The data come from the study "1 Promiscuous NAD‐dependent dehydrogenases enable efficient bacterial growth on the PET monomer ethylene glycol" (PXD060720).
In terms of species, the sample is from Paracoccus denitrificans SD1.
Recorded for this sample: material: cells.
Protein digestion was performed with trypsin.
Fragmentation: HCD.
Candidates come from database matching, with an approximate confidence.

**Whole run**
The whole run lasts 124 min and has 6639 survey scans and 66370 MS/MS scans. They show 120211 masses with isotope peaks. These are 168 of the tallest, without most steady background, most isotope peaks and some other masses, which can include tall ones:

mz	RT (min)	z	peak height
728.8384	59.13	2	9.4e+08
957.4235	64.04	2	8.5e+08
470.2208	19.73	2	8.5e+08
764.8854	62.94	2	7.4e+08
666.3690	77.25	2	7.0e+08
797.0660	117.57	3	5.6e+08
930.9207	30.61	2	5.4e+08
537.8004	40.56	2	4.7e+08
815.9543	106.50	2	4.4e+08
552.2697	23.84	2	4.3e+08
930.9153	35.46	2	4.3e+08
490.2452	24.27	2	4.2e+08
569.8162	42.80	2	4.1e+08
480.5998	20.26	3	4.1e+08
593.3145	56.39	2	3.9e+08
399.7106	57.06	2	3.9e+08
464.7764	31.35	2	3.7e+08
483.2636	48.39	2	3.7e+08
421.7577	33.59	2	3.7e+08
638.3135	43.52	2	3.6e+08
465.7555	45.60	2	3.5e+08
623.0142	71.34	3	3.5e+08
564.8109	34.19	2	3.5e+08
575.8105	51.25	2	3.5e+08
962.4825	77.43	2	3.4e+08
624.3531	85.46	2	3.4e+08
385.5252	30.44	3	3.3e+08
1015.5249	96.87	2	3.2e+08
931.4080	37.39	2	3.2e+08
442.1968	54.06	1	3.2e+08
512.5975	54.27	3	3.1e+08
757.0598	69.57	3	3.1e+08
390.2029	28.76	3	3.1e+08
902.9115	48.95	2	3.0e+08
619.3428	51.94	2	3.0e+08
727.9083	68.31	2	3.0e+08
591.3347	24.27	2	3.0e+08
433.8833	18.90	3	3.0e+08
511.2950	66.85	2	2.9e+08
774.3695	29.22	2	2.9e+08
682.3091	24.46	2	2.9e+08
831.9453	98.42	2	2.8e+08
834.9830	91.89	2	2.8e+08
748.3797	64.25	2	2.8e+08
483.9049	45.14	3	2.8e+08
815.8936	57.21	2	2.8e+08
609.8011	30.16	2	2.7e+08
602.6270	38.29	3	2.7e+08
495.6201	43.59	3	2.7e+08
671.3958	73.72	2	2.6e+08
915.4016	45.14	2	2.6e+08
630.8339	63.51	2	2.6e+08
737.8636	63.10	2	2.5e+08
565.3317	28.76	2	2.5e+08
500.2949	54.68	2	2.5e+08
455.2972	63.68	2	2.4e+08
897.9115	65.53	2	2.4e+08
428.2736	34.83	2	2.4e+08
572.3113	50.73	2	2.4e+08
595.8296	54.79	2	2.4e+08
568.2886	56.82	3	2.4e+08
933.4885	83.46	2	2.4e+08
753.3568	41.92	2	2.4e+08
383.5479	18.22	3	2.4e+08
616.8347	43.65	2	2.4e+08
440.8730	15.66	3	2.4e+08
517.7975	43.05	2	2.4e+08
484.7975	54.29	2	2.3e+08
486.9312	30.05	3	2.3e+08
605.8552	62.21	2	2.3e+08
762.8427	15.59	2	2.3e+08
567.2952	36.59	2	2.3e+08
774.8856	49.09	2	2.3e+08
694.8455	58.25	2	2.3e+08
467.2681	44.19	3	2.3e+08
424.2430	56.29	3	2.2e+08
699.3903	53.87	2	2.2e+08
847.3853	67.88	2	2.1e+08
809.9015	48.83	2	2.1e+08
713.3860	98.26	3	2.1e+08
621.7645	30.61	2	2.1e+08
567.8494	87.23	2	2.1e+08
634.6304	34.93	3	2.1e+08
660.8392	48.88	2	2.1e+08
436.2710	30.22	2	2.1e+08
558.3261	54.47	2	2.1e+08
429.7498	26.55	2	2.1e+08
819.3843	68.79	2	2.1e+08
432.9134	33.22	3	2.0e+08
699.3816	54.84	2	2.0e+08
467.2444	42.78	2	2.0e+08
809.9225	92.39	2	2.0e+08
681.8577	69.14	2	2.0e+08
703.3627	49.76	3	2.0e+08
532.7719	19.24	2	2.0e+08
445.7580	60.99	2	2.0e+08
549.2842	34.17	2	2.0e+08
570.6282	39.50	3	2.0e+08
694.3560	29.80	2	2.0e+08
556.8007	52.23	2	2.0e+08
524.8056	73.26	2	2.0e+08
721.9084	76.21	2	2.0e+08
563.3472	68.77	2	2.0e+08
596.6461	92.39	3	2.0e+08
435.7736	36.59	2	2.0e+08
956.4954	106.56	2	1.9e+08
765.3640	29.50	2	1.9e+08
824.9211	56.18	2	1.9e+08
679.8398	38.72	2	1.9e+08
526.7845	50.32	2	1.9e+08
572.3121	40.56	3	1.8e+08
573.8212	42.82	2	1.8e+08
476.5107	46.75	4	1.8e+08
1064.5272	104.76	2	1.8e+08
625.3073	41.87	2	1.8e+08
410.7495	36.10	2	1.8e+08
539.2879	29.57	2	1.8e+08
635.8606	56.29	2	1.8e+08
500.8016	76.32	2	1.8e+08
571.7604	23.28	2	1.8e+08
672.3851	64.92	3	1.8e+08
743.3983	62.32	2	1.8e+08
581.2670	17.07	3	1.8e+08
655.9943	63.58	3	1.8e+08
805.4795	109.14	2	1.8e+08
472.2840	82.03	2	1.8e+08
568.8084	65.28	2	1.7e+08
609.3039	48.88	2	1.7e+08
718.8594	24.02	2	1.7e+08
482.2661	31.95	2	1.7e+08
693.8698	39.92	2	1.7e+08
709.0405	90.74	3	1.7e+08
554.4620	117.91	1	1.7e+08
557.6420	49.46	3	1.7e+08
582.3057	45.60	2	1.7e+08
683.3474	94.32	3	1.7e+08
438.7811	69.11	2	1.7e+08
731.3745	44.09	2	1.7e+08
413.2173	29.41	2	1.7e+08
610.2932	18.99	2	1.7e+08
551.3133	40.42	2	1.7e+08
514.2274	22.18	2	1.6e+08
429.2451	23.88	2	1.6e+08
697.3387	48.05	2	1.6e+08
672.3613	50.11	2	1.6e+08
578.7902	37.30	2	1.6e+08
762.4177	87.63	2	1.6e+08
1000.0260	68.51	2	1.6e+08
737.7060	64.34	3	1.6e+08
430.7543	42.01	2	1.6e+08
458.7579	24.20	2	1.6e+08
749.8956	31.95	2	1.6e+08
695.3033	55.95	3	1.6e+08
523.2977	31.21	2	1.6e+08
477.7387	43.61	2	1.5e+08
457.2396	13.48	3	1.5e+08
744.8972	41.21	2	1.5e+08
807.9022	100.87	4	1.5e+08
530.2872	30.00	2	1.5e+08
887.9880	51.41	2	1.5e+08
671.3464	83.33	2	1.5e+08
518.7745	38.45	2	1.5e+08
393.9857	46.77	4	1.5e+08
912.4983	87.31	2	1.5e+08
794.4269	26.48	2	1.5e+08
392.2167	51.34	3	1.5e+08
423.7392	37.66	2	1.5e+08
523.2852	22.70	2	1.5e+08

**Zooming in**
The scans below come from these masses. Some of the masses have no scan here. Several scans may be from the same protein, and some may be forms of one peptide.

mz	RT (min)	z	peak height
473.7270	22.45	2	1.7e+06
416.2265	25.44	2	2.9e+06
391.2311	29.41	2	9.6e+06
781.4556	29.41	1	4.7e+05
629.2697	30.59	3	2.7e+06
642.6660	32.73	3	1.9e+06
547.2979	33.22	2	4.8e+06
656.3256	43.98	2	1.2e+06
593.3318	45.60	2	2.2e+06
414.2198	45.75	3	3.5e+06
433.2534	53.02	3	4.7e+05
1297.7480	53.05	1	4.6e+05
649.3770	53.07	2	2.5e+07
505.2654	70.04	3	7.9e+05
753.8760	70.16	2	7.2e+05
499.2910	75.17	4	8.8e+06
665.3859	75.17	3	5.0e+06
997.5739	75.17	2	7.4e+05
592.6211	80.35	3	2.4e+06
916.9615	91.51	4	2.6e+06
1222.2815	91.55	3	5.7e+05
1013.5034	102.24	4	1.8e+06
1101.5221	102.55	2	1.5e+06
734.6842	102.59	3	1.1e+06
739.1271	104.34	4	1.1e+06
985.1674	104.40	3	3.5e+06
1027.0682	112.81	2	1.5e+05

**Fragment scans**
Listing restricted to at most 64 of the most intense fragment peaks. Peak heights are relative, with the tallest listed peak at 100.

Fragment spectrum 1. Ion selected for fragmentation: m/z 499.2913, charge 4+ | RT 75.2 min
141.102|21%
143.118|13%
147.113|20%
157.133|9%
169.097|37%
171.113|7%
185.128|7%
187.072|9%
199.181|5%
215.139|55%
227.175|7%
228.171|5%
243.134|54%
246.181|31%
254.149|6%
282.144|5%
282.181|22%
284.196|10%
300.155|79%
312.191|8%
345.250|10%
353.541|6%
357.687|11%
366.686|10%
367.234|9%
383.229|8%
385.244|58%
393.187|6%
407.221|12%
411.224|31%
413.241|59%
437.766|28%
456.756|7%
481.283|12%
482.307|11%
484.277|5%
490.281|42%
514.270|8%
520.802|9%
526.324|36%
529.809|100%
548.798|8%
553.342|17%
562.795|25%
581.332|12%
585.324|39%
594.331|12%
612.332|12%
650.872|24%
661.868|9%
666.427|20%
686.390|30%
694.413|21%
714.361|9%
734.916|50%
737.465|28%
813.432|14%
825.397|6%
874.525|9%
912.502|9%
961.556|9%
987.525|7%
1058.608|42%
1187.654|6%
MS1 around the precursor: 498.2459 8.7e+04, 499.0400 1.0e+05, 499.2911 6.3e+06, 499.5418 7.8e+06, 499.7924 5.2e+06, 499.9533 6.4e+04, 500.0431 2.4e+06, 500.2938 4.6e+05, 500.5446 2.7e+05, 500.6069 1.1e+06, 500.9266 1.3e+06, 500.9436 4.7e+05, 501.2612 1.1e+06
Putative peptide: LEGIIPALEPSHALAHVVK - secure, 99%
Source protein: Tryptophan synthase beta chain (trpB, A1B8L3)
Assignments: 147.11: y1, 246.18: y2, 345.25: y3, 482.31: y4, 553.34: y5, 666.43: y6, 737.47: y7, 874.53: y8, 437.77: y8^2, 961.56: y9, 481.28: y9^2, 1058.61: y10, 529.81: y10^2, 353.54: y10^3, 1187.65: y11, 594.33: y11^2, 650.87: y12^2, 686.39: y13^2, 734.92: y14^2, 490.28: y14^3, 243.13: b2, 300.16: b3, 413.24: b4, 526.32: b5, 694.41: b7, 228.17: y2-H2O, 520.80: y10-H2O^2, 585.32: y11-H2O^2, 282.14: b3-H2O, 215.14: a2, 385.24: a4, 141.10: int(PA-CO), 143.12: int(GI-CO), 157.13: int(AL-CO), 169.10: int(PA), 171.11: int(GI), 185.13: int(AL), 187.07: int(EG), 199.18: int(II-CO), 227.18: int(II), 282.18: int(IPA), 284.20: int(GII), 393.19: int(PSHA), 411.22: int(PALE)

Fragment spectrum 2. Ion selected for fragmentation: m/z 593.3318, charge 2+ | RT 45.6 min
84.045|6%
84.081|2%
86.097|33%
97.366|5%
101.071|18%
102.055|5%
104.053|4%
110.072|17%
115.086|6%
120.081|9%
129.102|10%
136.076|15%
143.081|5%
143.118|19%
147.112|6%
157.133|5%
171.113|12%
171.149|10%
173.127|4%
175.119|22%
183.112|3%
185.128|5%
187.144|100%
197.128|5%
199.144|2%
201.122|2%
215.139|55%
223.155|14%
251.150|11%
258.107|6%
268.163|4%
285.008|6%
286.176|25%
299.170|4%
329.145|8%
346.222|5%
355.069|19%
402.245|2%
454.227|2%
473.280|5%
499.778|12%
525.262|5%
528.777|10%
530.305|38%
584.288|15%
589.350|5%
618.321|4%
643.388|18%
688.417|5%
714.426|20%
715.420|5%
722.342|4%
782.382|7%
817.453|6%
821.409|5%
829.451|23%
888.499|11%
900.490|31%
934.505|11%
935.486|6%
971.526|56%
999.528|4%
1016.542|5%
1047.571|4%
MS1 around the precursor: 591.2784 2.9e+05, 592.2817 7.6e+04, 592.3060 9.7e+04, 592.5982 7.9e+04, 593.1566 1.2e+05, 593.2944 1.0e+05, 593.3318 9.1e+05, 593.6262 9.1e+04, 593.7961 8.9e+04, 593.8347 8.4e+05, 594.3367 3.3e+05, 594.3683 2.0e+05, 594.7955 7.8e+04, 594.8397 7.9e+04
Putative peptide: TLAADAIGAGGIR - secure, 99%
Source protein: Heat shock protein Hsp15 (Pden_1827, A1B330)
Assignments: 175.12: y1, 402.25: y4, 473.28: y5, 530.31: y6, 643.39: y7, 714.43: y8, 829.45: y9, 900.49: y10, 971.53: y11, 215.14: b2, 286.18: b3, 197.13: b2-H2O, 268.16: b3-H2O, 454.23: b5-H2O, 525.26: b6-H2O, 187.14: a2, 115.09: int(AA-CO), 143.08: int(AA), 143.12: int(IG-CO), 157.13: int(LA-CO), 171.11: int(IG), 185.13: int(LA), 258.11: int(AAD), 299.17: int(IGAG), 329.15: int(AADA), 86.10: L/I immonium

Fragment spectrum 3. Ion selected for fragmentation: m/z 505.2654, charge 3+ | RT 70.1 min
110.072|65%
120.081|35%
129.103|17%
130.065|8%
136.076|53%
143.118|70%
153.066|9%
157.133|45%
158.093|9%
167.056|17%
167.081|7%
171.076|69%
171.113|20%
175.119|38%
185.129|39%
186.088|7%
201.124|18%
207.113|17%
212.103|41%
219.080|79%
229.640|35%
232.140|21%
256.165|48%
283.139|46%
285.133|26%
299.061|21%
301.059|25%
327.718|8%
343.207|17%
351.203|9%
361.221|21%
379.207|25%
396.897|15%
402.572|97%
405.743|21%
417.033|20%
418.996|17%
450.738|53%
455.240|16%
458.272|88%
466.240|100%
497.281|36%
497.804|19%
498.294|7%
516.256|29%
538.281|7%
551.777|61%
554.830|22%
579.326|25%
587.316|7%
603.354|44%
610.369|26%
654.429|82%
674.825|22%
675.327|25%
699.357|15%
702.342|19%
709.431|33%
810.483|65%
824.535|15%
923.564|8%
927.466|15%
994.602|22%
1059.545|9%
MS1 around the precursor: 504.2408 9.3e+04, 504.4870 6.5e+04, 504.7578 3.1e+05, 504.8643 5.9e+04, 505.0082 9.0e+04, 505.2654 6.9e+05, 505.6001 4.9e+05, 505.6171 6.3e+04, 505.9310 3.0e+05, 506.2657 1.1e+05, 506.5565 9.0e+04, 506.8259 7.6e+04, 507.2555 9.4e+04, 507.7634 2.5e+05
Putative peptide: GLFHPFLDEPSVR - secure, 99%
Source protein: Tryptophan synthase beta chain (trpB, A1B8L3)
Assignments: 175.12: y1, 361.22: y3, 458.27: y4, 229.64: y4^2, 587.32: y5, 702.34: y6, 1059.55: y9, 171.11: b2, 455.24: b4, 699.36: b6, 927.47: b8, 158.09: y1-NH3, 343.21: y3-H2O, 143.12: a2, 110.07: H immonium, 120.08: F immonium

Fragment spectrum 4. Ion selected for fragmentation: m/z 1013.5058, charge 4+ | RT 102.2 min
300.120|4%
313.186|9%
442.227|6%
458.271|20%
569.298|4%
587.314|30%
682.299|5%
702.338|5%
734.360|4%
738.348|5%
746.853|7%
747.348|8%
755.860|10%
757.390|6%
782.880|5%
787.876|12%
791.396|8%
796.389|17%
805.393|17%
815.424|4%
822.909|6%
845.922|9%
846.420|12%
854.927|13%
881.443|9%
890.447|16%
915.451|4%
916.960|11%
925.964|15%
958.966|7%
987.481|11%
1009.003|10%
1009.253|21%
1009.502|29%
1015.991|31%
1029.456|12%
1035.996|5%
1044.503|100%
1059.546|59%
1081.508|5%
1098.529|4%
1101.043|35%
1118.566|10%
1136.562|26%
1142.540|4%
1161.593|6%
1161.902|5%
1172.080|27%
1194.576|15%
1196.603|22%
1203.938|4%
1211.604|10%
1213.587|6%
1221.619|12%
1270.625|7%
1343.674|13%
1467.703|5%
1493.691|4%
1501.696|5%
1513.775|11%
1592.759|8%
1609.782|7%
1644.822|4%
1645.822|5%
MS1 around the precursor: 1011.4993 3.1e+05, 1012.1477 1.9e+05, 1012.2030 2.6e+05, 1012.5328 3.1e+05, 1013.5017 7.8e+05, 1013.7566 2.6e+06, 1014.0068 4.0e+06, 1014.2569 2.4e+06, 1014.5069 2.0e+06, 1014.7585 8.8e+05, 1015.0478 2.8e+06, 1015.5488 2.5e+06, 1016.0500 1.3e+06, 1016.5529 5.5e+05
Relative to scan 3, the neutral mass is about 2537.22 Da heavier. Shared peaks include scan 3's y4, y5, y6 and y9.
Putative peptide: QLAEQEGEGRLPDSVVAAIGGGSNAMGLFHPFLDEPSVR - secure, 99%
Source protein: Tryptophan synthase beta chain (trpB, A1B8L3)
Assignments: 458.27: y4, 587.31: y5, 702.34: y6, 815.42: y7, 1059.55: y9, 1196.60: y10, 1343.67: y11, 1513.78: y13, 757.39: y13^2, 1644.82: y14, 822.91: y14^2, 915.45: y16^2, 958.97: y17^2, 987.48: y18^2, 1015.99: y19^2, 1044.50: y20^2, 1101.04: y21^2, 734.36: y21^3, 1136.56: y22^2, 1172.08: y23^2, 1221.62: y24^2, 1203.94: y35^3, 1270.63: y37^3, 313.19: b3, 442.23: b4, 1211.60: b11, 755.86: b14^2, 1609.78: b15, 805.39: b15^2, 854.93: b16^2, 890.45: b17^2, 925.96: b18^2, 569.30: y5-H2O, 1036.00: y20-NH3^2, 682.30: b6-NH3, 738.35: b7-H2O, 1194.58: b11-NH3, 1493.69: b14-NH3, 746.85: b14-H2O^2, 747.35: b14-NH3^2, 1592.76: b15-NH3, 796.39: b15-H2O^2, 845.92: b16-H2O^2, 846.42: b16-NH3^2, 881.44: b17-H2O^2, 916.96: b18-H2O^2, 1009.00: precursor-H2O^4, 1009.25: precursor-NH3^4, 300.12: int(PDS), 1009.50: precursor-NH3^4 iso1, 1645.82: y14 iso1

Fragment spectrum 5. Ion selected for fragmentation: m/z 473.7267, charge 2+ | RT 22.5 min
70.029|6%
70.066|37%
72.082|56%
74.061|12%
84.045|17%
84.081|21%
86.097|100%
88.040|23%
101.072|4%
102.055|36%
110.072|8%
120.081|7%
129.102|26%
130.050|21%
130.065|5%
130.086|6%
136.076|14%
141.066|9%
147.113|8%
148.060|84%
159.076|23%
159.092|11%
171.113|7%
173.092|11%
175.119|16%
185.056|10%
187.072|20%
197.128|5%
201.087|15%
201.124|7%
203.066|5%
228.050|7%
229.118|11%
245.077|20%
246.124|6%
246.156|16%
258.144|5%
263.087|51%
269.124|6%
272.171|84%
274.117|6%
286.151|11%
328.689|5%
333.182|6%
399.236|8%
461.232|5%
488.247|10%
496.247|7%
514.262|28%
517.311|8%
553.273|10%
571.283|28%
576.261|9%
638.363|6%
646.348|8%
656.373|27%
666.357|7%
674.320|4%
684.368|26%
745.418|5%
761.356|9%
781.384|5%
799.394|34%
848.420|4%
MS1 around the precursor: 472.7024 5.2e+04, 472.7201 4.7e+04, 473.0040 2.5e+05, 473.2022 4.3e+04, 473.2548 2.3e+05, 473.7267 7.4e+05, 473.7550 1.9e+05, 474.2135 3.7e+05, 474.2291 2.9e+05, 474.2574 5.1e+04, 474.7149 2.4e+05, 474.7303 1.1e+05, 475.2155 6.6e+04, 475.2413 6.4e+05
Putative peptide: none found

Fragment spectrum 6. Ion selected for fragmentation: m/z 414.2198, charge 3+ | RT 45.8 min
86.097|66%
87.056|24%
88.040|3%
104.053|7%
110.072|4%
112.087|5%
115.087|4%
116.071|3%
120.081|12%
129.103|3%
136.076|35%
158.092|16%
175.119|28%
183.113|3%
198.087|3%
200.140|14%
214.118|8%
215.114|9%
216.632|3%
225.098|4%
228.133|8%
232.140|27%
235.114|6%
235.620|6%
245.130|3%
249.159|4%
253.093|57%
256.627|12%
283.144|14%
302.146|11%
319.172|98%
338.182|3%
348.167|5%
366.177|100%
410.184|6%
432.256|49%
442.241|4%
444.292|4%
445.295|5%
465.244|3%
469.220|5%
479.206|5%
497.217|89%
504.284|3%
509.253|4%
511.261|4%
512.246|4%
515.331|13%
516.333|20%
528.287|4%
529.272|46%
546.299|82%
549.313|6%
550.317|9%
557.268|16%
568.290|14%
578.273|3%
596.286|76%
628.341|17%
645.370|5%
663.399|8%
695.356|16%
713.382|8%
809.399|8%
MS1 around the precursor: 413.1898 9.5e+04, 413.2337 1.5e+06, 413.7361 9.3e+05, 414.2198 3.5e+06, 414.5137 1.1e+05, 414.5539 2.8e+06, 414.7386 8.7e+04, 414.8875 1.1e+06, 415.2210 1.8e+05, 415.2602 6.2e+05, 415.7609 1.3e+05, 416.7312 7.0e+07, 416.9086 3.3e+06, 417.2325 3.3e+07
Putative peptide: DHIMVVNLSGR - favoured, 70% / DHLMVVNLSGR - outside chance, 30%
Leucine and isoleucine cannot be told apart here.
Source protein: Tryptophan synthase beta chain (trpB, A1B8L3)
Assignments under the best match: 175.12: y1, 232.14: y2, 319.17: y3, 432.26: y4, 216.63: y4^2, 546.30: y5, 645.37: y6, 253.09: b2, 366.18: b3, 497.22: b4, 596.29: b5, 695.36: b6, 809.40: b7, 158.09: y1-NH3, 215.11: y2-NH3, 302.15: y3-NH3, 528.29: y5-H2O, 529.27: y5-NH3, 628.34: y6-NH3, 348.17: b3-H2O, 479.21: b4-H2O, 578.27: b5-H2O, 88.04: a1, 225.10: a2, 338.18: a3, 469.22: a4, 568.29: a5, 200.14: int(NL-CO), 214.12: int(VN), 228.13: int(NL), 245.13: int(IM), 86.10: L/I immonium, 87.06: N immonium, 104.05: M immonium, 110.07: H immonium, 112.09: R-NH3 immonium

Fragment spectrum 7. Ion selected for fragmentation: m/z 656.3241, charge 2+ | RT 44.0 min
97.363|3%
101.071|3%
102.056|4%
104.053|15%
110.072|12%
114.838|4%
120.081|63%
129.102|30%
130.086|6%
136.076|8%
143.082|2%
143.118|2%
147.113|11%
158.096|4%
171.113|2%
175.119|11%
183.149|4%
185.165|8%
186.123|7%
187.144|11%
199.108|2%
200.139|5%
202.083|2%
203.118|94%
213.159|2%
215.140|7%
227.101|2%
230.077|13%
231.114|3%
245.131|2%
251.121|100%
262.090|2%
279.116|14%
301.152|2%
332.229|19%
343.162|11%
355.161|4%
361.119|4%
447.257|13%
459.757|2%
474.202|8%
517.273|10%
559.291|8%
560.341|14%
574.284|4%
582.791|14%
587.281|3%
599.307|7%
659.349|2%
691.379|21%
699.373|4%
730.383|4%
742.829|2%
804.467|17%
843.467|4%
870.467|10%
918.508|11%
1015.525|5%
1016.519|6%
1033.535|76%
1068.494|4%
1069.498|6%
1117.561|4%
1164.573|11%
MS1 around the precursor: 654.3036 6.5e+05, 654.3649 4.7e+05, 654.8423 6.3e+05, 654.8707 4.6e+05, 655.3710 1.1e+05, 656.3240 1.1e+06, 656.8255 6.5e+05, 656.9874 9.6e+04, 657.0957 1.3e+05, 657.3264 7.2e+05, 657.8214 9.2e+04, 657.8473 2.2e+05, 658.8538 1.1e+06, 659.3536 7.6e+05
Putative peptide: unknown

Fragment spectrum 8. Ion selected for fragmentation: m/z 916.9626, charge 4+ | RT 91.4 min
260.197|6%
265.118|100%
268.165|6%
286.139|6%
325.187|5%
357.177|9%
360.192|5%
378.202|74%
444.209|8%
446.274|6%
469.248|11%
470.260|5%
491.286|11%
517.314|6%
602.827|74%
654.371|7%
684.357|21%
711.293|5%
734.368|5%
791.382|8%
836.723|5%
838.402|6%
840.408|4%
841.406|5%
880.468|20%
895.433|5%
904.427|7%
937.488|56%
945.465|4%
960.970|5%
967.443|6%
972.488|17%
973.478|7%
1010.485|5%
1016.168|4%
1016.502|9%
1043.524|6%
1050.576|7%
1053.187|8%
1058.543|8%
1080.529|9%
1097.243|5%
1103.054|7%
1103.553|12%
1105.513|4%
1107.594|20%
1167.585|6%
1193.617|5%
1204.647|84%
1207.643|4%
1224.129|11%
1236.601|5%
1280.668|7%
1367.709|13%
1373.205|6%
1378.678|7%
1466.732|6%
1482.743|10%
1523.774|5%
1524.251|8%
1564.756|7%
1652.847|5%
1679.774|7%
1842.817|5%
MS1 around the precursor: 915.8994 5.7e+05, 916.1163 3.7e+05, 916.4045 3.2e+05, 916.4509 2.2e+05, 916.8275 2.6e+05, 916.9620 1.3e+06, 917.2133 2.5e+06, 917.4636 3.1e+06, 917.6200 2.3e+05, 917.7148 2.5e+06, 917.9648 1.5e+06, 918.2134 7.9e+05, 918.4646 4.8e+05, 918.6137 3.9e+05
Putative peptide: TYLLQDGEGQILEGHSISAGLDYPGIGPEHAWLK - secure, 99%
Source protein: Tryptophan synthase beta chain (trpB, A1B8L3)
Assignments: 260.20: y2, 446.27: y3, 517.31: y4, 654.37: y5, 880.47: y7, 937.49: y8, 469.25: y8^2, 1050.58: y9, 1107.59: y10, 1204.65: y11, 602.83: y11^2, 1367.71: y12, 684.36: y12^2, 1482.74: y13, 1652.85: y15, 1103.05: y21^2, 1167.59: y22^2, 1224.13: y23^2, 1280.67: y24^2, 1373.21: y26^2, 1016.17: y29^3, 265.12: b2, 378.20: b3, 491.29: b4, 734.37: b6, 1105.51: b10, 360.19: b3-H2O, 268.17: int(PGI), 286.14: int(GLD), 325.19: int(PGIG), 357.18: int(LQD), 470.26: int(LLQD), 1016.50: y29^3 iso1, 1103.55: y21^2 iso1

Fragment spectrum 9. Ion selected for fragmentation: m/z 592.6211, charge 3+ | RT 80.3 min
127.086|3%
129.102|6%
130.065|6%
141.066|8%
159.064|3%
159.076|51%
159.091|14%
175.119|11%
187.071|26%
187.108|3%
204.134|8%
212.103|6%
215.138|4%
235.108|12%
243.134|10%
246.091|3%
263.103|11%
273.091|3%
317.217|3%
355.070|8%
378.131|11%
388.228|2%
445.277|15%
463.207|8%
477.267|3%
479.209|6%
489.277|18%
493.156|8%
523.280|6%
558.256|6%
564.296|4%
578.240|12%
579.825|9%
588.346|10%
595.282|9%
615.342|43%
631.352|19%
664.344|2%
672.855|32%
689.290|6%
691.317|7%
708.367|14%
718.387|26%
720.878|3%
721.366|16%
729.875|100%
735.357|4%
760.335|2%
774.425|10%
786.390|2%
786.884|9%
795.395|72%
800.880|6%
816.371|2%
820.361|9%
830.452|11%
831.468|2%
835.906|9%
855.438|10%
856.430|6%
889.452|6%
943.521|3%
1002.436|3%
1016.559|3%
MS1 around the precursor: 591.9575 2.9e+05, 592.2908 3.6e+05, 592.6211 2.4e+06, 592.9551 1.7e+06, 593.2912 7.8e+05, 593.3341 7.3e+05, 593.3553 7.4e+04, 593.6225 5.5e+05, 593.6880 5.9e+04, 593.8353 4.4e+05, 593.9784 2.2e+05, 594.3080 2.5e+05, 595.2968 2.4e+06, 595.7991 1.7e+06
Putative peptide: DAMNDALRDWVTNVR - secure, 99%
Source protein: Tryptophan synthase beta chain (trpB, A1B8L3)
Assignments: 175.12: y1, 388.23: y3, 489.28: y4, 588.35: y5, 774.43: y6, 889.45: y7, 523.28: y8^2, 579.83: y9^2, 615.34: y10^2, 672.86: y11^2, 729.88: y12^2, 795.40: y13^2, 187.07: b2, 1002.44: b9, 664.34: y11-NH3^2, 721.37: y12-NH3^2, 786.39: y13-H2O^2, 786.88: y13-NH3^2, 159.08: a2, 246.09: int(MN), 159.09: W immonium
Probably mixed in: ASAAEQMAANLSWGALGK, charge 3, m/z 592.63; its peaks: 204.13: y2, 317.22: y3, 445.28: y5, 631.35: y6, 689.29: b7, 718.39: y7, 760.34: b8, 831.47: y8

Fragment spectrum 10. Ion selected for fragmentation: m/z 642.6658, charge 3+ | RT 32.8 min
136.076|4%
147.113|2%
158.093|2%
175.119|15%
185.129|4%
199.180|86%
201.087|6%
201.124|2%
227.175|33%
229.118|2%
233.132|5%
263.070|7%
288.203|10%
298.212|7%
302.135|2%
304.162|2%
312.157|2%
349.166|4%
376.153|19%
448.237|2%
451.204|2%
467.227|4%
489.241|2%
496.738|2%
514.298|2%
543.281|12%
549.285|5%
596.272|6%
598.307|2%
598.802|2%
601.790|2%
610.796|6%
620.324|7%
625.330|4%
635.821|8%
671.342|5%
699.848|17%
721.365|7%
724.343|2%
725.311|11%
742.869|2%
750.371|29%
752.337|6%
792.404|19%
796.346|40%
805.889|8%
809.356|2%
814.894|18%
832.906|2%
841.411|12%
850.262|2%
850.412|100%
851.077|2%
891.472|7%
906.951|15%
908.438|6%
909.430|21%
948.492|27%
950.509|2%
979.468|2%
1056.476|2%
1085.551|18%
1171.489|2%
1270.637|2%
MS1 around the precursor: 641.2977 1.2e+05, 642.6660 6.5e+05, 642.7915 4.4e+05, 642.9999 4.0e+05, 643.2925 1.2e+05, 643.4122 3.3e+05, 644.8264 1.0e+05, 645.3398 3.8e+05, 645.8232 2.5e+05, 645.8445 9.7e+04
Putative peptide: IIAETGAGQHGVATATVCAR - probable, 90%
Source protein: Tryptophan synthase beta chain (trpB, A1B8L3)
Assignments: 175.12: y1, 349.17: y3, 448.24: y4, 549.29: y5, 620.32: y6, 721.37: y7, 792.40: y8, 891.47: y9, 948.49: y10, 1085.55: y11, 543.28: y11^2, 1270.64: y13, 635.82: y13^2, 671.34: y14^2, 699.85: y15^2, 750.37: y16^2, 814.89: y17^2, 850.41: y18^2, 906.95: y19^2, 227.18: b2, 298.21: b3, 158.09: y1-NH3, 598.31: y12-H2O^2, 598.80: y12-NH3^2, 805.89: y17-H2O^2, 841.41: y18-H2O^2, 199.18: a2, 185.13: int(IA), 201.09: int(AE), 201.12: int(TV), 302.14: int(AET)

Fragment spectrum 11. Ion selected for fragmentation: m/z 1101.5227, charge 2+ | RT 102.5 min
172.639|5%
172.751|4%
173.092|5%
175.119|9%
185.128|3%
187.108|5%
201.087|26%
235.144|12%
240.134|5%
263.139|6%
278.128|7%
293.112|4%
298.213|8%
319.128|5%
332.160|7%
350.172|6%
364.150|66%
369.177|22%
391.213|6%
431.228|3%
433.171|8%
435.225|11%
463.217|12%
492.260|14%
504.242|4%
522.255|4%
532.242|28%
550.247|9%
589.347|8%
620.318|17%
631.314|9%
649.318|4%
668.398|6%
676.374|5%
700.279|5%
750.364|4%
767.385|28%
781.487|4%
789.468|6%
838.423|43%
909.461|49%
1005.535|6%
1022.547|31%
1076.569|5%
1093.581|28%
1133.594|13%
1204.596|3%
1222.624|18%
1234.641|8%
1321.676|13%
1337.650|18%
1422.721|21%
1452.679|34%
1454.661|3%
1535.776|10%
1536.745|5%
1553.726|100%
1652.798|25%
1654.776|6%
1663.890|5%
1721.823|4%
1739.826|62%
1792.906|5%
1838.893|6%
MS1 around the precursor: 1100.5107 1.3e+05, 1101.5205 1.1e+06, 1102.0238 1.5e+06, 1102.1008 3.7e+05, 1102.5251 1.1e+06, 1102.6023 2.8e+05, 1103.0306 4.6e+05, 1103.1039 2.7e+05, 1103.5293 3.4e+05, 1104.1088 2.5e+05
Putative peptide: AEYVSVTDDEALAAFQTLCR - probable, 90%
Source protein: Tryptophan synthase beta chain (trpB, A1B8L3)
Assignments: 175.12: y1, 278.13: y2, 391.21: y3, 492.26: y4, 620.32: y5, 767.39: y6, 838.42: y7, 909.46: y8, 1022.55: y9, 1093.58: y10, 1222.62: y11, 1337.65: y12, 1452.68: y13, 1553.73: y14, 1652.80: y15, 1739.83: y16, 1838.89: y17, 201.09: b2, 364.15: b3, 463.22: b4, 550.25: b5, 649.32: b6, 750.36: b7, 1721.82: y16-H2O, 532.24: b5-H2O, 631.31: b6-H2O, 173.09: a2, 435.23: a4, 522.26: a5, 187.11: int(VS), 235.14: int(YV-CO), 263.14: int(YV), 293.11: int(EY), 332.16: int(YVS-H2O), 350.17: int(YVS)
Probably mixed in: ALILEQLTSTGATDLSPFAVR, charge 2, m/z 1102.10; its peaks: 185.13: b2, 298.21: b3, 589.35: y5, 668.40: b6, 676.37: y6, 781.49: b7, 1005.54: y9, 1076.57: y10, 1133.59: y11, 1234.64: y12, 1321.68: y13, 1422.72: y14, 1792.91: y17

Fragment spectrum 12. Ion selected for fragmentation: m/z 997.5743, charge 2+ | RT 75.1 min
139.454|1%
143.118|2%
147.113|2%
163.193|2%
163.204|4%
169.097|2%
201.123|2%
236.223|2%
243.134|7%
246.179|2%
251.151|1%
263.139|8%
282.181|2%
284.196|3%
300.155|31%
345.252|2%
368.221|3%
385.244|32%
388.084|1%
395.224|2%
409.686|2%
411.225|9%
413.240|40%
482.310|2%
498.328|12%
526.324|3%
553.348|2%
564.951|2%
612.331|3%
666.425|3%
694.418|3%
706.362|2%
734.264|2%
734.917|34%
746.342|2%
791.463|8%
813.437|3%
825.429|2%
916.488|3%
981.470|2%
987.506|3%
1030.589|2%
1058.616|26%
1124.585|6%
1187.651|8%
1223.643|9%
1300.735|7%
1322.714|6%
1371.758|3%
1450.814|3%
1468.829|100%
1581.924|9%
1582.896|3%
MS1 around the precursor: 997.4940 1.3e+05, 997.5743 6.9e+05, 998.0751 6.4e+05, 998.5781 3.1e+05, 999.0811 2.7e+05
The same neutral mass as scan 1, in a different charge state and at about the same time. The peaks in common include that scan's y2, y3, y4, y5, y6, y10, y11 and y14^2.
Putative peptide: LEGIIPALEPSHALAHVVK - secure, 99%
Source protein: Tryptophan synthase beta chain (trpB, A1B8L3)
Assignments: 147.11: y1, 246.18: y2, 345.25: y3, 482.31: y4, 553.35: y5, 666.43: y6, 1058.62: y10, 1187.65: y11, 1300.74: y12, 1371.76: y13, 1468.83: y14, 734.92: y14^2, 1581.92: y15, 791.46: y15^2, 243.13: b2, 300.16: b3, 413.24: b4, 526.32: b5, 694.42: b7, 1450.81: y14-H2O, 395.22: b4-H2O, 385.24: a4, 498.33: a5, 169.10: int(PA), 282.18: int(IPA), 284.20: int(GII), 411.23: int(PALE)

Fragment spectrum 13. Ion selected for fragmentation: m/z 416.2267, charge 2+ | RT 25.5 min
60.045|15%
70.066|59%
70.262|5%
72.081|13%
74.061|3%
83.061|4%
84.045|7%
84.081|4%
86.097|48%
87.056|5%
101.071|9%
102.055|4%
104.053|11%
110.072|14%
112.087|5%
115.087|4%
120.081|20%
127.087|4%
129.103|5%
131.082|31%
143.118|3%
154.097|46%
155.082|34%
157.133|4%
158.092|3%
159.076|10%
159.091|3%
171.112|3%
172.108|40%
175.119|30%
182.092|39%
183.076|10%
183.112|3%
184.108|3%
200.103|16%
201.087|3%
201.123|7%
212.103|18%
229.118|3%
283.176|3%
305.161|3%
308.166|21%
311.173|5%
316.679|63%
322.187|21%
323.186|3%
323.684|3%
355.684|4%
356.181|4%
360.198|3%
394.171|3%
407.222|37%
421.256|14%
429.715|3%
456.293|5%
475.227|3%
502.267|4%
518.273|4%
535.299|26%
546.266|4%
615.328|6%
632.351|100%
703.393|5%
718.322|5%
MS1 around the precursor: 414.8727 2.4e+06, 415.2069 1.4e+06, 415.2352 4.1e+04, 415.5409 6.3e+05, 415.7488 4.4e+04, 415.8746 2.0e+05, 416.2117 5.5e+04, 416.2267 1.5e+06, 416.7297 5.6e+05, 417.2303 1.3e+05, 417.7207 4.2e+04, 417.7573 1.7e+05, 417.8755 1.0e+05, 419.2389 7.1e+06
Putative peptide: QAPNVFR - secure, 99%
Source protein: Tryptophan synthase beta chain (trpB, A1B8L3)
Assignments: 175.12: y1, 322.19: y2, 421.26: y3, 535.30: y4, 632.35: y5, 316.68: y5^2, 703.39: y6, 200.10: b2, 158.09: y1-NH3, 305.16: y2-NH3, 518.27: y4-NH3, 615.33: y5-NH3, 308.17: y5-NH3^2, 182.09: b2-H2O, 183.08: b2-NH3, 394.17: b4-NH3, 101.07: a1, 172.11: a2, 407.22: precursor-H2O^2, 184.11: int(PN-CO), 212.10: int(PN), 311.17: int(PNV), 70.07: P immonium, 72.08: V immonium, 84.05: Q-NH3 immonium, 87.06: N immonium, 112.09: R-NH3 immonium, 120.08: F immonium

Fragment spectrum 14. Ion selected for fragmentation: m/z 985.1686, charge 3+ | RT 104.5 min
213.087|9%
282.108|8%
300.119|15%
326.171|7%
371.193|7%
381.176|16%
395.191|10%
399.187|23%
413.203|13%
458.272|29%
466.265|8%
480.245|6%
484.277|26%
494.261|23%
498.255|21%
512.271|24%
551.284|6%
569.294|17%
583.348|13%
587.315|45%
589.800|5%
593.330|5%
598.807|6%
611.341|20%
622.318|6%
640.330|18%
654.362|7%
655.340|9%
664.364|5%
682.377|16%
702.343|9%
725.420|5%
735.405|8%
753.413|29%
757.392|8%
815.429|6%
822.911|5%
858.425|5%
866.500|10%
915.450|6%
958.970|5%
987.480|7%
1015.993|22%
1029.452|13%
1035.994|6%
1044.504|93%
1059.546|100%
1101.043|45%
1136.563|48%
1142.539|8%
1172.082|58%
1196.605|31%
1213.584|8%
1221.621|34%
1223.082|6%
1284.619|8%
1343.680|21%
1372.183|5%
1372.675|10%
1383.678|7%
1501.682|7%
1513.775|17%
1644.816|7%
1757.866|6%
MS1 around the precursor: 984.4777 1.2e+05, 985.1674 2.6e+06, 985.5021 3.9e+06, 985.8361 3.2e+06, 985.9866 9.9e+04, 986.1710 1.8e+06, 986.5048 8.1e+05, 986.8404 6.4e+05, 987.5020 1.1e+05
Against scan 4, the neutral mass is about 1097.51 Da lighter. Shared peaks include scan 4's y17^2, y18^2, y19^2, y20^2, y21^2, y22^2, y23^2 and y24^2. Moved by the same mass: that scan's b15 to 512.27 (b5 here).
Putative peptide: LPDSVVAAIGGGSNAMGLFHPFLDEPSVR - secure, 99%
Source protein: Tryptophan synthase beta chain (trpB, A1B8L3)
Assignments: 458.27: y4, 587.32: y5, 702.34: y6, 815.43: y7, 1059.55: y9, 1196.61: y10, 598.81: y10^2, 1343.68: y11, 1513.78: y13, 757.39: y13^2, 1644.82: y14, 822.91: y14^2, 858.43: y15^2, 915.45: y16^2, 958.97: y17^2, 987.48: y18^2, 1015.99: y19^2, 1044.50: y20^2, 1101.04: y21^2, 1136.56: y22^2, 1172.08: y23^2, 1221.62: y24^2, 1372.18: y27^2, 326.17: b3, 413.20: b4, 512.27: b5, 611.34: b6, 682.38: b7, 753.41: b8, 866.50: b9, 589.80: y10-H2O^2, 1035.99: y20-NH3^2, 395.19: b4-H2O, 494.26: b5-H2O, 593.33: b6-H2O, 664.36: b7-H2O, 735.41: b8-H2O, 484.28: a5, 583.35: a6, 725.42: a8, 213.09: int(PD), 282.11: int(PDS-H2O), 300.12: int(PDS), 399.19: int(PDSV), 498.26: int(PDSVV), 569.29: int(PDSVVA), 1372.68: y27^2 iso1

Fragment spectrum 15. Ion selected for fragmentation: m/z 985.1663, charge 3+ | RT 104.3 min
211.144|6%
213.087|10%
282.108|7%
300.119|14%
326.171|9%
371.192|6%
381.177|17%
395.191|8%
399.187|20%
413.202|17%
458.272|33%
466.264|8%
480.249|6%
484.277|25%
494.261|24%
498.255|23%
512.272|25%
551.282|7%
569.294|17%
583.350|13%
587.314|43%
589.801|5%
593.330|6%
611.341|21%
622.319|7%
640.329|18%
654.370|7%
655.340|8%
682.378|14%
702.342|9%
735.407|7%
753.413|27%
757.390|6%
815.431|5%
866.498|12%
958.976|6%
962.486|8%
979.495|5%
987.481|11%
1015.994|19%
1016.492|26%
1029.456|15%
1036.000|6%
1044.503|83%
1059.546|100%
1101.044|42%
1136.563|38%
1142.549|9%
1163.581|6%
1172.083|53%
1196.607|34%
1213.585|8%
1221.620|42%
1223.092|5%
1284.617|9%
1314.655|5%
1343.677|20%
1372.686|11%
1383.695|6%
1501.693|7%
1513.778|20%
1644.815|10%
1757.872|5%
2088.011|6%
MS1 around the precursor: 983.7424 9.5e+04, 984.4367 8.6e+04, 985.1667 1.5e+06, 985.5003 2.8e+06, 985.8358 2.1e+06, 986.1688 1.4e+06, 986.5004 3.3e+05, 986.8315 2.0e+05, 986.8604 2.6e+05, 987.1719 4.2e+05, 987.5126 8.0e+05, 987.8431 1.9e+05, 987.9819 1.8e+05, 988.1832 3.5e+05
The same precursor as scan 14 and at about the same time. Recurring here: scan 14's y17^2, y18^2, y19^2, y20^2, y21^2, y22^2, y23^2 and y24^2.
Putative peptide: LPDSVVAAIGGGSNAMGLFHPFLDEPSVR - secure, 99%
Source protein: Tryptophan synthase beta chain (trpB, A1B8L3)
Assignments: 458.27: y4, 587.31: y5, 702.34: y6, 815.43: y7, 962.49: y8, 1059.55: y9, 1196.61: y10, 1343.68: y11, 1513.78: y13, 757.39: y13^2, 1644.82: y14, 958.98: y17^2, 987.48: y18^2, 1015.99: y19^2, 2088.01: y20, 1044.50: y20^2, 1101.04: y21^2, 1136.56: y22^2, 1172.08: y23^2, 1221.62: y24^2, 1314.66: y26^2, 211.14: b2, 326.17: b3, 413.20: b4, 512.27: b5, 611.34: b6, 682.38: b7, 753.41: b8, 866.50: b9, 589.80: y10-H2O^2, 395.19: b4-H2O, 494.26: b5-H2O, 593.33: b6-H2O, 735.41: b8-H2O, 484.28: a5, 979.50: precursor-NH3^3, 213.09: int(PD), 282.11: int(PDS-H2O), 300.12: int(PDS), 399.19: int(PDSV), 498.26: int(PDSVV), 569.29: int(PDSVVA), 1016.49: y19^2 iso1

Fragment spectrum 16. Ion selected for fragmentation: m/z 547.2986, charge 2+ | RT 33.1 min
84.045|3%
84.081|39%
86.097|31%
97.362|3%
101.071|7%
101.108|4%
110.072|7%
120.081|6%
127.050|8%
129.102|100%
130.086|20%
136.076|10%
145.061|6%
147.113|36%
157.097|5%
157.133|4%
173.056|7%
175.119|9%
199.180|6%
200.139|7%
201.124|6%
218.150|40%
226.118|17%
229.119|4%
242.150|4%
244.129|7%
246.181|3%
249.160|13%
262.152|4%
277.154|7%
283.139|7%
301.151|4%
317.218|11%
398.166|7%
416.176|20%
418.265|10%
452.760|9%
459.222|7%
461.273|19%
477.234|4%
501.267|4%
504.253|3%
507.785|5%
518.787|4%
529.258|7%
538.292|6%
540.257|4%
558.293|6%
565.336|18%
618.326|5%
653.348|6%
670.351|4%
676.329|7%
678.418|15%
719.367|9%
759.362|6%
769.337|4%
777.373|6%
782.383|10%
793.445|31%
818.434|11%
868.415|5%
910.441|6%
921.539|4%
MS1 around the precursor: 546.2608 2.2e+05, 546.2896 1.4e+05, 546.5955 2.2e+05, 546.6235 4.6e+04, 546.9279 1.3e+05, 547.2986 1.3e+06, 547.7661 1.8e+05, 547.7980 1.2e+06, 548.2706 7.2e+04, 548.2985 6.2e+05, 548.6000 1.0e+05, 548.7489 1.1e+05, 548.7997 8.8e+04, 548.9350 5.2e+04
Putative peptide: GDKDIFTVAK - secure, 99%
Source protein: Tryptophan synthase beta chain (trpB, A1B8L3)
Assignments: 147.11: y1, 218.15: y2, 317.22: y3, 418.27: y4, 565.34: y5, 678.42: y6, 793.45: y7, 921.54: y8, 461.27: y8^2, 518.79: y9^2, 173.06: b2, 301.15: b3, 416.18: b4, 529.26: b5, 676.33: b6, 777.37: b7, 129.10: y1-H2O, 130.09: y1-NH3, 200.14: y2-H2O, 201.12: y2-NH3, 452.76: y8-NH3^2, 283.14: b3-H2O, 398.17: b4-H2O, 759.36: b7-H2O, 145.06: a2, 501.27: a5, 538.29: precursor-H2O^2, 229.12: int(DI), 244.13: int(DK), 477.23: int(DIFT), 84.08: K-NH3 immonium, 86.10: L/I immonium, 101.11: K immonium, 120.08: F immonium

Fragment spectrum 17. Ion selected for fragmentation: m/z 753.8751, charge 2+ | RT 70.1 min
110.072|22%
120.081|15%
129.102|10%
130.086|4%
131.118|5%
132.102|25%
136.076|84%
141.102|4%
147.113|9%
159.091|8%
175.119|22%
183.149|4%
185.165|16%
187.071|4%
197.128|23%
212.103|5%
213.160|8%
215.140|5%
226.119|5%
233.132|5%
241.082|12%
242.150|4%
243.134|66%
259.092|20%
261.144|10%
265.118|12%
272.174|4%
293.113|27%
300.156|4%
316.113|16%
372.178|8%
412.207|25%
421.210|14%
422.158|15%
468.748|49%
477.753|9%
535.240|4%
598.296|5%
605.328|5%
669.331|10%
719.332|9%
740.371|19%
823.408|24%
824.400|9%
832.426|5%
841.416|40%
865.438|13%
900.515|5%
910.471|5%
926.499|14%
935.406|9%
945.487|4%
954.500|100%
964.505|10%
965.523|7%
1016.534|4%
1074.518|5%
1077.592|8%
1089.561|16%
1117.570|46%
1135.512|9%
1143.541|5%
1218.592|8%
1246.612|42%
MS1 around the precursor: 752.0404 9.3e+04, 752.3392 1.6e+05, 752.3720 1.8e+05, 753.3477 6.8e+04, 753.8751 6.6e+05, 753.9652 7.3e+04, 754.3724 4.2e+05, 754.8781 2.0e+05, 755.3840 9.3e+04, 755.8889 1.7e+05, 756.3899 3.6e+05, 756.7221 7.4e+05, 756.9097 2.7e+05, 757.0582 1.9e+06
Putative peptide: RGPASEAATLYEEL - secure, 99%
Source protein: Heat shock protein Hsp15 (Pden_1827, A1B330)
Assignments: 132.10: y1, 261.14: y2, 598.30: b6, 669.33: b7, 740.37: b8, 841.42: b9, 421.21: b9^2, 954.50: b10, 477.75: b10^2, 1117.57: b11, 1246.61: b12, 243.13: y2-H2O, 372.18: y3-H2O, 535.24: y4-H2O, 823.41: b9-H2O, 412.21: b9-H2O^2, 468.75: b10-H2O^2, 926.50: a10, 197.13: int(TL-H2O), 215.14: int(TL), 226.12: int(GPA), 241.08: int(EE-H2O), 259.09: int(EE), 265.12: int(YE-CO), 293.11: int(YE), 422.16: int(YEE), 136.08: Y immonium

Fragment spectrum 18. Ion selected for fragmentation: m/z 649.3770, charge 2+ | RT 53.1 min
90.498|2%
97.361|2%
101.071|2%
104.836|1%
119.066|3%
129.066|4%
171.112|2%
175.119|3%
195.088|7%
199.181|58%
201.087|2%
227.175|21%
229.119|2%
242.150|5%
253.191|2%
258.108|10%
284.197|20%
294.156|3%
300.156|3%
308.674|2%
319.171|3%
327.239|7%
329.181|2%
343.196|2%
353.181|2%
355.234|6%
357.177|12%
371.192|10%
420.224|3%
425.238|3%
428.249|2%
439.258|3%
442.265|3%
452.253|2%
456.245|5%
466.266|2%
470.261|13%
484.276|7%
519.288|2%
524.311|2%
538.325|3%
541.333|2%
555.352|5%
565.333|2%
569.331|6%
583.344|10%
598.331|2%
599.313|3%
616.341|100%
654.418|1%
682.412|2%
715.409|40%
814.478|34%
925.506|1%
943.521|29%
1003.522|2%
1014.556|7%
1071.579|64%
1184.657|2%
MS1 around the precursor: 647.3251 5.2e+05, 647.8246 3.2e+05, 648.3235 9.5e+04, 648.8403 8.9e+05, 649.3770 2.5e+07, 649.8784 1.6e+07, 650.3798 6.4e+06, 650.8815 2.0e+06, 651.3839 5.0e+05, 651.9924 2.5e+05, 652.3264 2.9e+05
Putative peptide: LLGAEVVPVTSGR - secure, 99%
Source protein: Tryptophan synthase beta chain (trpB, A1B8L3)
Assignments: 175.12: y1, 319.17: y3, 420.22: y4, 519.29: y5, 616.34: y6, 308.67: y6^2, 715.41: y7, 814.48: y8, 943.52: y9, 1014.56: y10, 1071.58: y11, 1184.66: y12, 227.18: b2, 284.20: b3, 355.23: b4, 484.28: b5, 583.34: b6, 682.41: b7, 598.33: y6-H2O, 599.31: y6-NH3, 925.51: y9-H2O, 466.27: b5-H2O, 565.33: b6-H2O, 199.18: a2, 327.24: a4, 555.35: a6, 654.42: a7, 101.07: int(GA-CO), 129.07: int(GA), 171.11: int(LG), 201.09: int(AE), 229.12: int(EV), 242.15: int(LGA), 258.11: int(GAE), 300.16: int(AEV), 357.18: int(GAEV), 371.19: int(LGAE), 425.24: int(EVVP)

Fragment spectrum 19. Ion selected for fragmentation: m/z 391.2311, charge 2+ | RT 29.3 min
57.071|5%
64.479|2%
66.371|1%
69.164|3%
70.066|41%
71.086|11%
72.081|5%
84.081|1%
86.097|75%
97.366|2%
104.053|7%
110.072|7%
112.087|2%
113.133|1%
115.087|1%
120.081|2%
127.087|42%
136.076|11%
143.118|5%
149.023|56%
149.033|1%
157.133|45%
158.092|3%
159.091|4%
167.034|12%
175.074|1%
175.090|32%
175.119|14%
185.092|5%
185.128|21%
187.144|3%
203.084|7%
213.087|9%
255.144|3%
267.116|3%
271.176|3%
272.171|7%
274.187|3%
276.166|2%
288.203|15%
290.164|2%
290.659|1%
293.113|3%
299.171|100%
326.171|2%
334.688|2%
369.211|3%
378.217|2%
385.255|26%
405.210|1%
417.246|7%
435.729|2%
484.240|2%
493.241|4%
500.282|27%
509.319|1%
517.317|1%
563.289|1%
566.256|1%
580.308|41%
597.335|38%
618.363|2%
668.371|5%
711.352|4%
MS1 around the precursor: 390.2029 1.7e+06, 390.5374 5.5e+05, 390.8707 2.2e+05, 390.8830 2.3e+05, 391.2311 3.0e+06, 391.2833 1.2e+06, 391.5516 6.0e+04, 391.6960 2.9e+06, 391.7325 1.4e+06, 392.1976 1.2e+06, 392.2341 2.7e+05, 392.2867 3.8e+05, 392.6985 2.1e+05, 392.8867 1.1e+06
Putative peptide: IAPDLPR - secure, 99%
Source protein: Tryptophan synthase beta chain (trpB, A1B8L3)
Assignments: 175.12: y1, 272.17: y2, 385.26: y3, 500.28: y4, 597.34: y5, 299.17: y5^2, 668.37: y6, 334.69: y6^2, 185.13: b2, 158.09: y1-NH3, 255.14: y2-NH3, 580.31: y5-NH3, 290.16: y5-H2O^2, 290.66: y5-NH3^2, 157.13: a2, 185.09: int(PD-CO), 213.09: int(PD), 326.17: int(PDL), 70.07: P immonium, 86.10: L/I immonium, 112.09: R-NH3 immonium

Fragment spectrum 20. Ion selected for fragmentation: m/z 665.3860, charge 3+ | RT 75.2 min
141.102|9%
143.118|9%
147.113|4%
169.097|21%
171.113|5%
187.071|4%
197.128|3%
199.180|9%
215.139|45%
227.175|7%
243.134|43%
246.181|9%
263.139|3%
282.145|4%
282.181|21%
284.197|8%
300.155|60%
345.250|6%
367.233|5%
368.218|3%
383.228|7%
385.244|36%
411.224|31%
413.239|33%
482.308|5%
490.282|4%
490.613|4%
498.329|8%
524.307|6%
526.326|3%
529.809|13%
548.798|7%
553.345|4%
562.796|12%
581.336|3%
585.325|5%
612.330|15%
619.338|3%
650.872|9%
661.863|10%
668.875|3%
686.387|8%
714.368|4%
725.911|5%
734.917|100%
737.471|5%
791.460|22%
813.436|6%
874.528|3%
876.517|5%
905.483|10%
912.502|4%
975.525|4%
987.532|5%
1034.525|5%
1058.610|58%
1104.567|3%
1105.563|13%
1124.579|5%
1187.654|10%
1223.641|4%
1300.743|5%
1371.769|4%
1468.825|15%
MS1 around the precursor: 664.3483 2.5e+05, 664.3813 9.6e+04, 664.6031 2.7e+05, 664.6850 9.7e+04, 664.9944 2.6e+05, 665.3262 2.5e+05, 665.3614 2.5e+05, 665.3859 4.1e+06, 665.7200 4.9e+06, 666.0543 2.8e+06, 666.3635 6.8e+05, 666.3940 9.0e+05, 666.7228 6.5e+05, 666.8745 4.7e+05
The same neutral mass as scan 1, in a different charge state and at about the same time. Shared peaks include that scan's y7, y8, y10, y10^2, y11, y12^2, y13^2 and y14^2.
Putative peptide: LEGIIPALEPSHALAHVVK - secure, 99%
Source protein: Tryptophan synthase beta chain (trpB, A1B8L3)
Assignments: 147.11: y1, 246.18: y2, 345.25: y3, 482.31: y4, 553.35: y5, 737.47: y7, 874.53: y8, 1058.61: y10, 529.81: y10^2, 1187.65: y11, 1300.74: y12, 650.87: y12^2, 1371.77: y13, 686.39: y13^2, 1468.83: y14, 734.92: y14^2, 791.46: y15^2, 876.52: y17^2, 243.13: b2, 300.16: b3, 413.24: b4, 526.33: b5, 585.33: y11-H2O^2, 725.91: y14-H2O^2, 282.15: b3-H2O, 215.14: a2, 385.24: a4, 498.33: a5, 141.10: int(PA-CO), 143.12: int(GI-CO), 169.10: int(PA), 171.11: int(GI), 187.07: int(EG), 199.18: int(II-CO), 227.18: int(II), 282.18: int(IPA), 284.20: int(GII), 411.22: int(PALE)

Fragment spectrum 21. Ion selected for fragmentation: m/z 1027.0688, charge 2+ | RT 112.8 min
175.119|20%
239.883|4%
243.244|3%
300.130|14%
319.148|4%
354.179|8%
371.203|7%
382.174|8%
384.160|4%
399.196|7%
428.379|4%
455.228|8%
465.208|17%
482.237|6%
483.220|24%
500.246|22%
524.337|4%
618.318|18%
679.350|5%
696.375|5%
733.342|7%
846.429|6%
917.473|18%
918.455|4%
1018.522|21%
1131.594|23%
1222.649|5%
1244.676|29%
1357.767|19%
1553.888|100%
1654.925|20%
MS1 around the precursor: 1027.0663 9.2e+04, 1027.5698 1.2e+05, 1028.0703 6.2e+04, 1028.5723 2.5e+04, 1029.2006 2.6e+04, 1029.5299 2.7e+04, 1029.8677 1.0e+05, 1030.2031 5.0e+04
Putative peptide: AGGNVTPVIILTALDQISDR - secure, 99%
Source protein: Two component transcriptional regulator, winged helix family (Pden_3284, A1B768)
Assignments: 175.12: y1, 618.32: y5, 733.34: y6, 846.43: y7, 917.47: y8, 1018.52: y9, 1131.59: y10, 1244.68: y11, 1357.77: y12, 1553.89: y14, 1654.93: y15, 300.13: b4, 399.20: b5, 500.25: b6, 696.38: b8, 382.17: b5-NH3, 482.24: b6-H2O, 483.22: b6-NH3, 679.35: b8-NH3, 371.20: a5

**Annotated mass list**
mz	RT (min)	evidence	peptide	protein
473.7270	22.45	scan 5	unknown	-
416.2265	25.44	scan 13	QAPNVFR	trpB
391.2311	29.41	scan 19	IAPDLPR	trpB
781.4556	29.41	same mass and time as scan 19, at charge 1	IAPDLPR	trpB
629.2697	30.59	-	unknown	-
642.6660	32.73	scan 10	IIAETGAGQHGVATATVCAR	trpB
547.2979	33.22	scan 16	GDKDIFTVAK	trpB
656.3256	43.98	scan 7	unknown	-
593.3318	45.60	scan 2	TLAADAIGAGGIR	Heat shock protein Hsp15 (A1B330)
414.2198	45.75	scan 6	DHIMVVNLSGR (I or L uncertain)	trpB
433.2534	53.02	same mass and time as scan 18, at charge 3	LLGAEVVPVTSGR	trpB
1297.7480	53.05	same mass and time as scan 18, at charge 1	LLGAEVVPVTSGR	trpB
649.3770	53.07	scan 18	LLGAEVVPVTSGR	trpB
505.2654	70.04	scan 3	GLFHPFLDEPSVR	trpB
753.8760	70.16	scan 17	RGPASEAATLYEEL	Heat shock protein Hsp15 (A1B330)
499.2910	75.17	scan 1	LEGIIPALEPSHALAHVVK	trpB
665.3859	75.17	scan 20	LEGIIPALEPSHALAHVVK	trpB
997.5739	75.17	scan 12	LEGIIPALEPSHALAHVVK	trpB
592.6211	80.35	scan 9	DAMNDALRDWVTNVR	trpB
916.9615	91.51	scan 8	TYLLQDGEGQILEGHSISAGLDYPGIGPEHAWLK	trpB
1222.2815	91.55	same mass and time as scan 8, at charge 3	TYLLQDGEGQILEGHSISAGLDYPGIGPEHAWLK	trpB
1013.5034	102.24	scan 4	QLAEQEGEGRLPDSVVAAIGGGSNAMGLFHPFLDEPSVR	trpB
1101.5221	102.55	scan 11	AEYVSVTDDEALAAFQTLCR	trpB
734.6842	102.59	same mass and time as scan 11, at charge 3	AEYVSVTDDEALAAFQTLCR	trpB
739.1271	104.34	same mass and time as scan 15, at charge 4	LPDSVVAAIGGGSNAMGLFHPFLDEPSVR	trpB
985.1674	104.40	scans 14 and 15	LPDSVVAAIGGGSNAMGLFHPFLDEPSVR	trpB
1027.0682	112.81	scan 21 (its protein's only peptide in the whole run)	AGGNVTPVIILTALDQISDR	Two component transcriptional regulator, winged helix family (A1B768) (rests on one peptide)

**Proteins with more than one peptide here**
- Scans 1, 3, 4, 6, 8, 9, 10, 11, 12, 13, 14, 15, 16, 18, 19 and 20: 13 peptides of Tryptophan synthase beta chain (trpB, A1B8L3). These scans cover residues 117-136, 153-159, 162-174, 179-193, 226-264, 298-331 and 336-402 of its 410 residues.
- Scans 2 and 17: 2 peptides of Heat shock protein Hsp15 (Pden_1827, A1B330). These scans cover residues 25-37 and 76-89 of its 89 residues.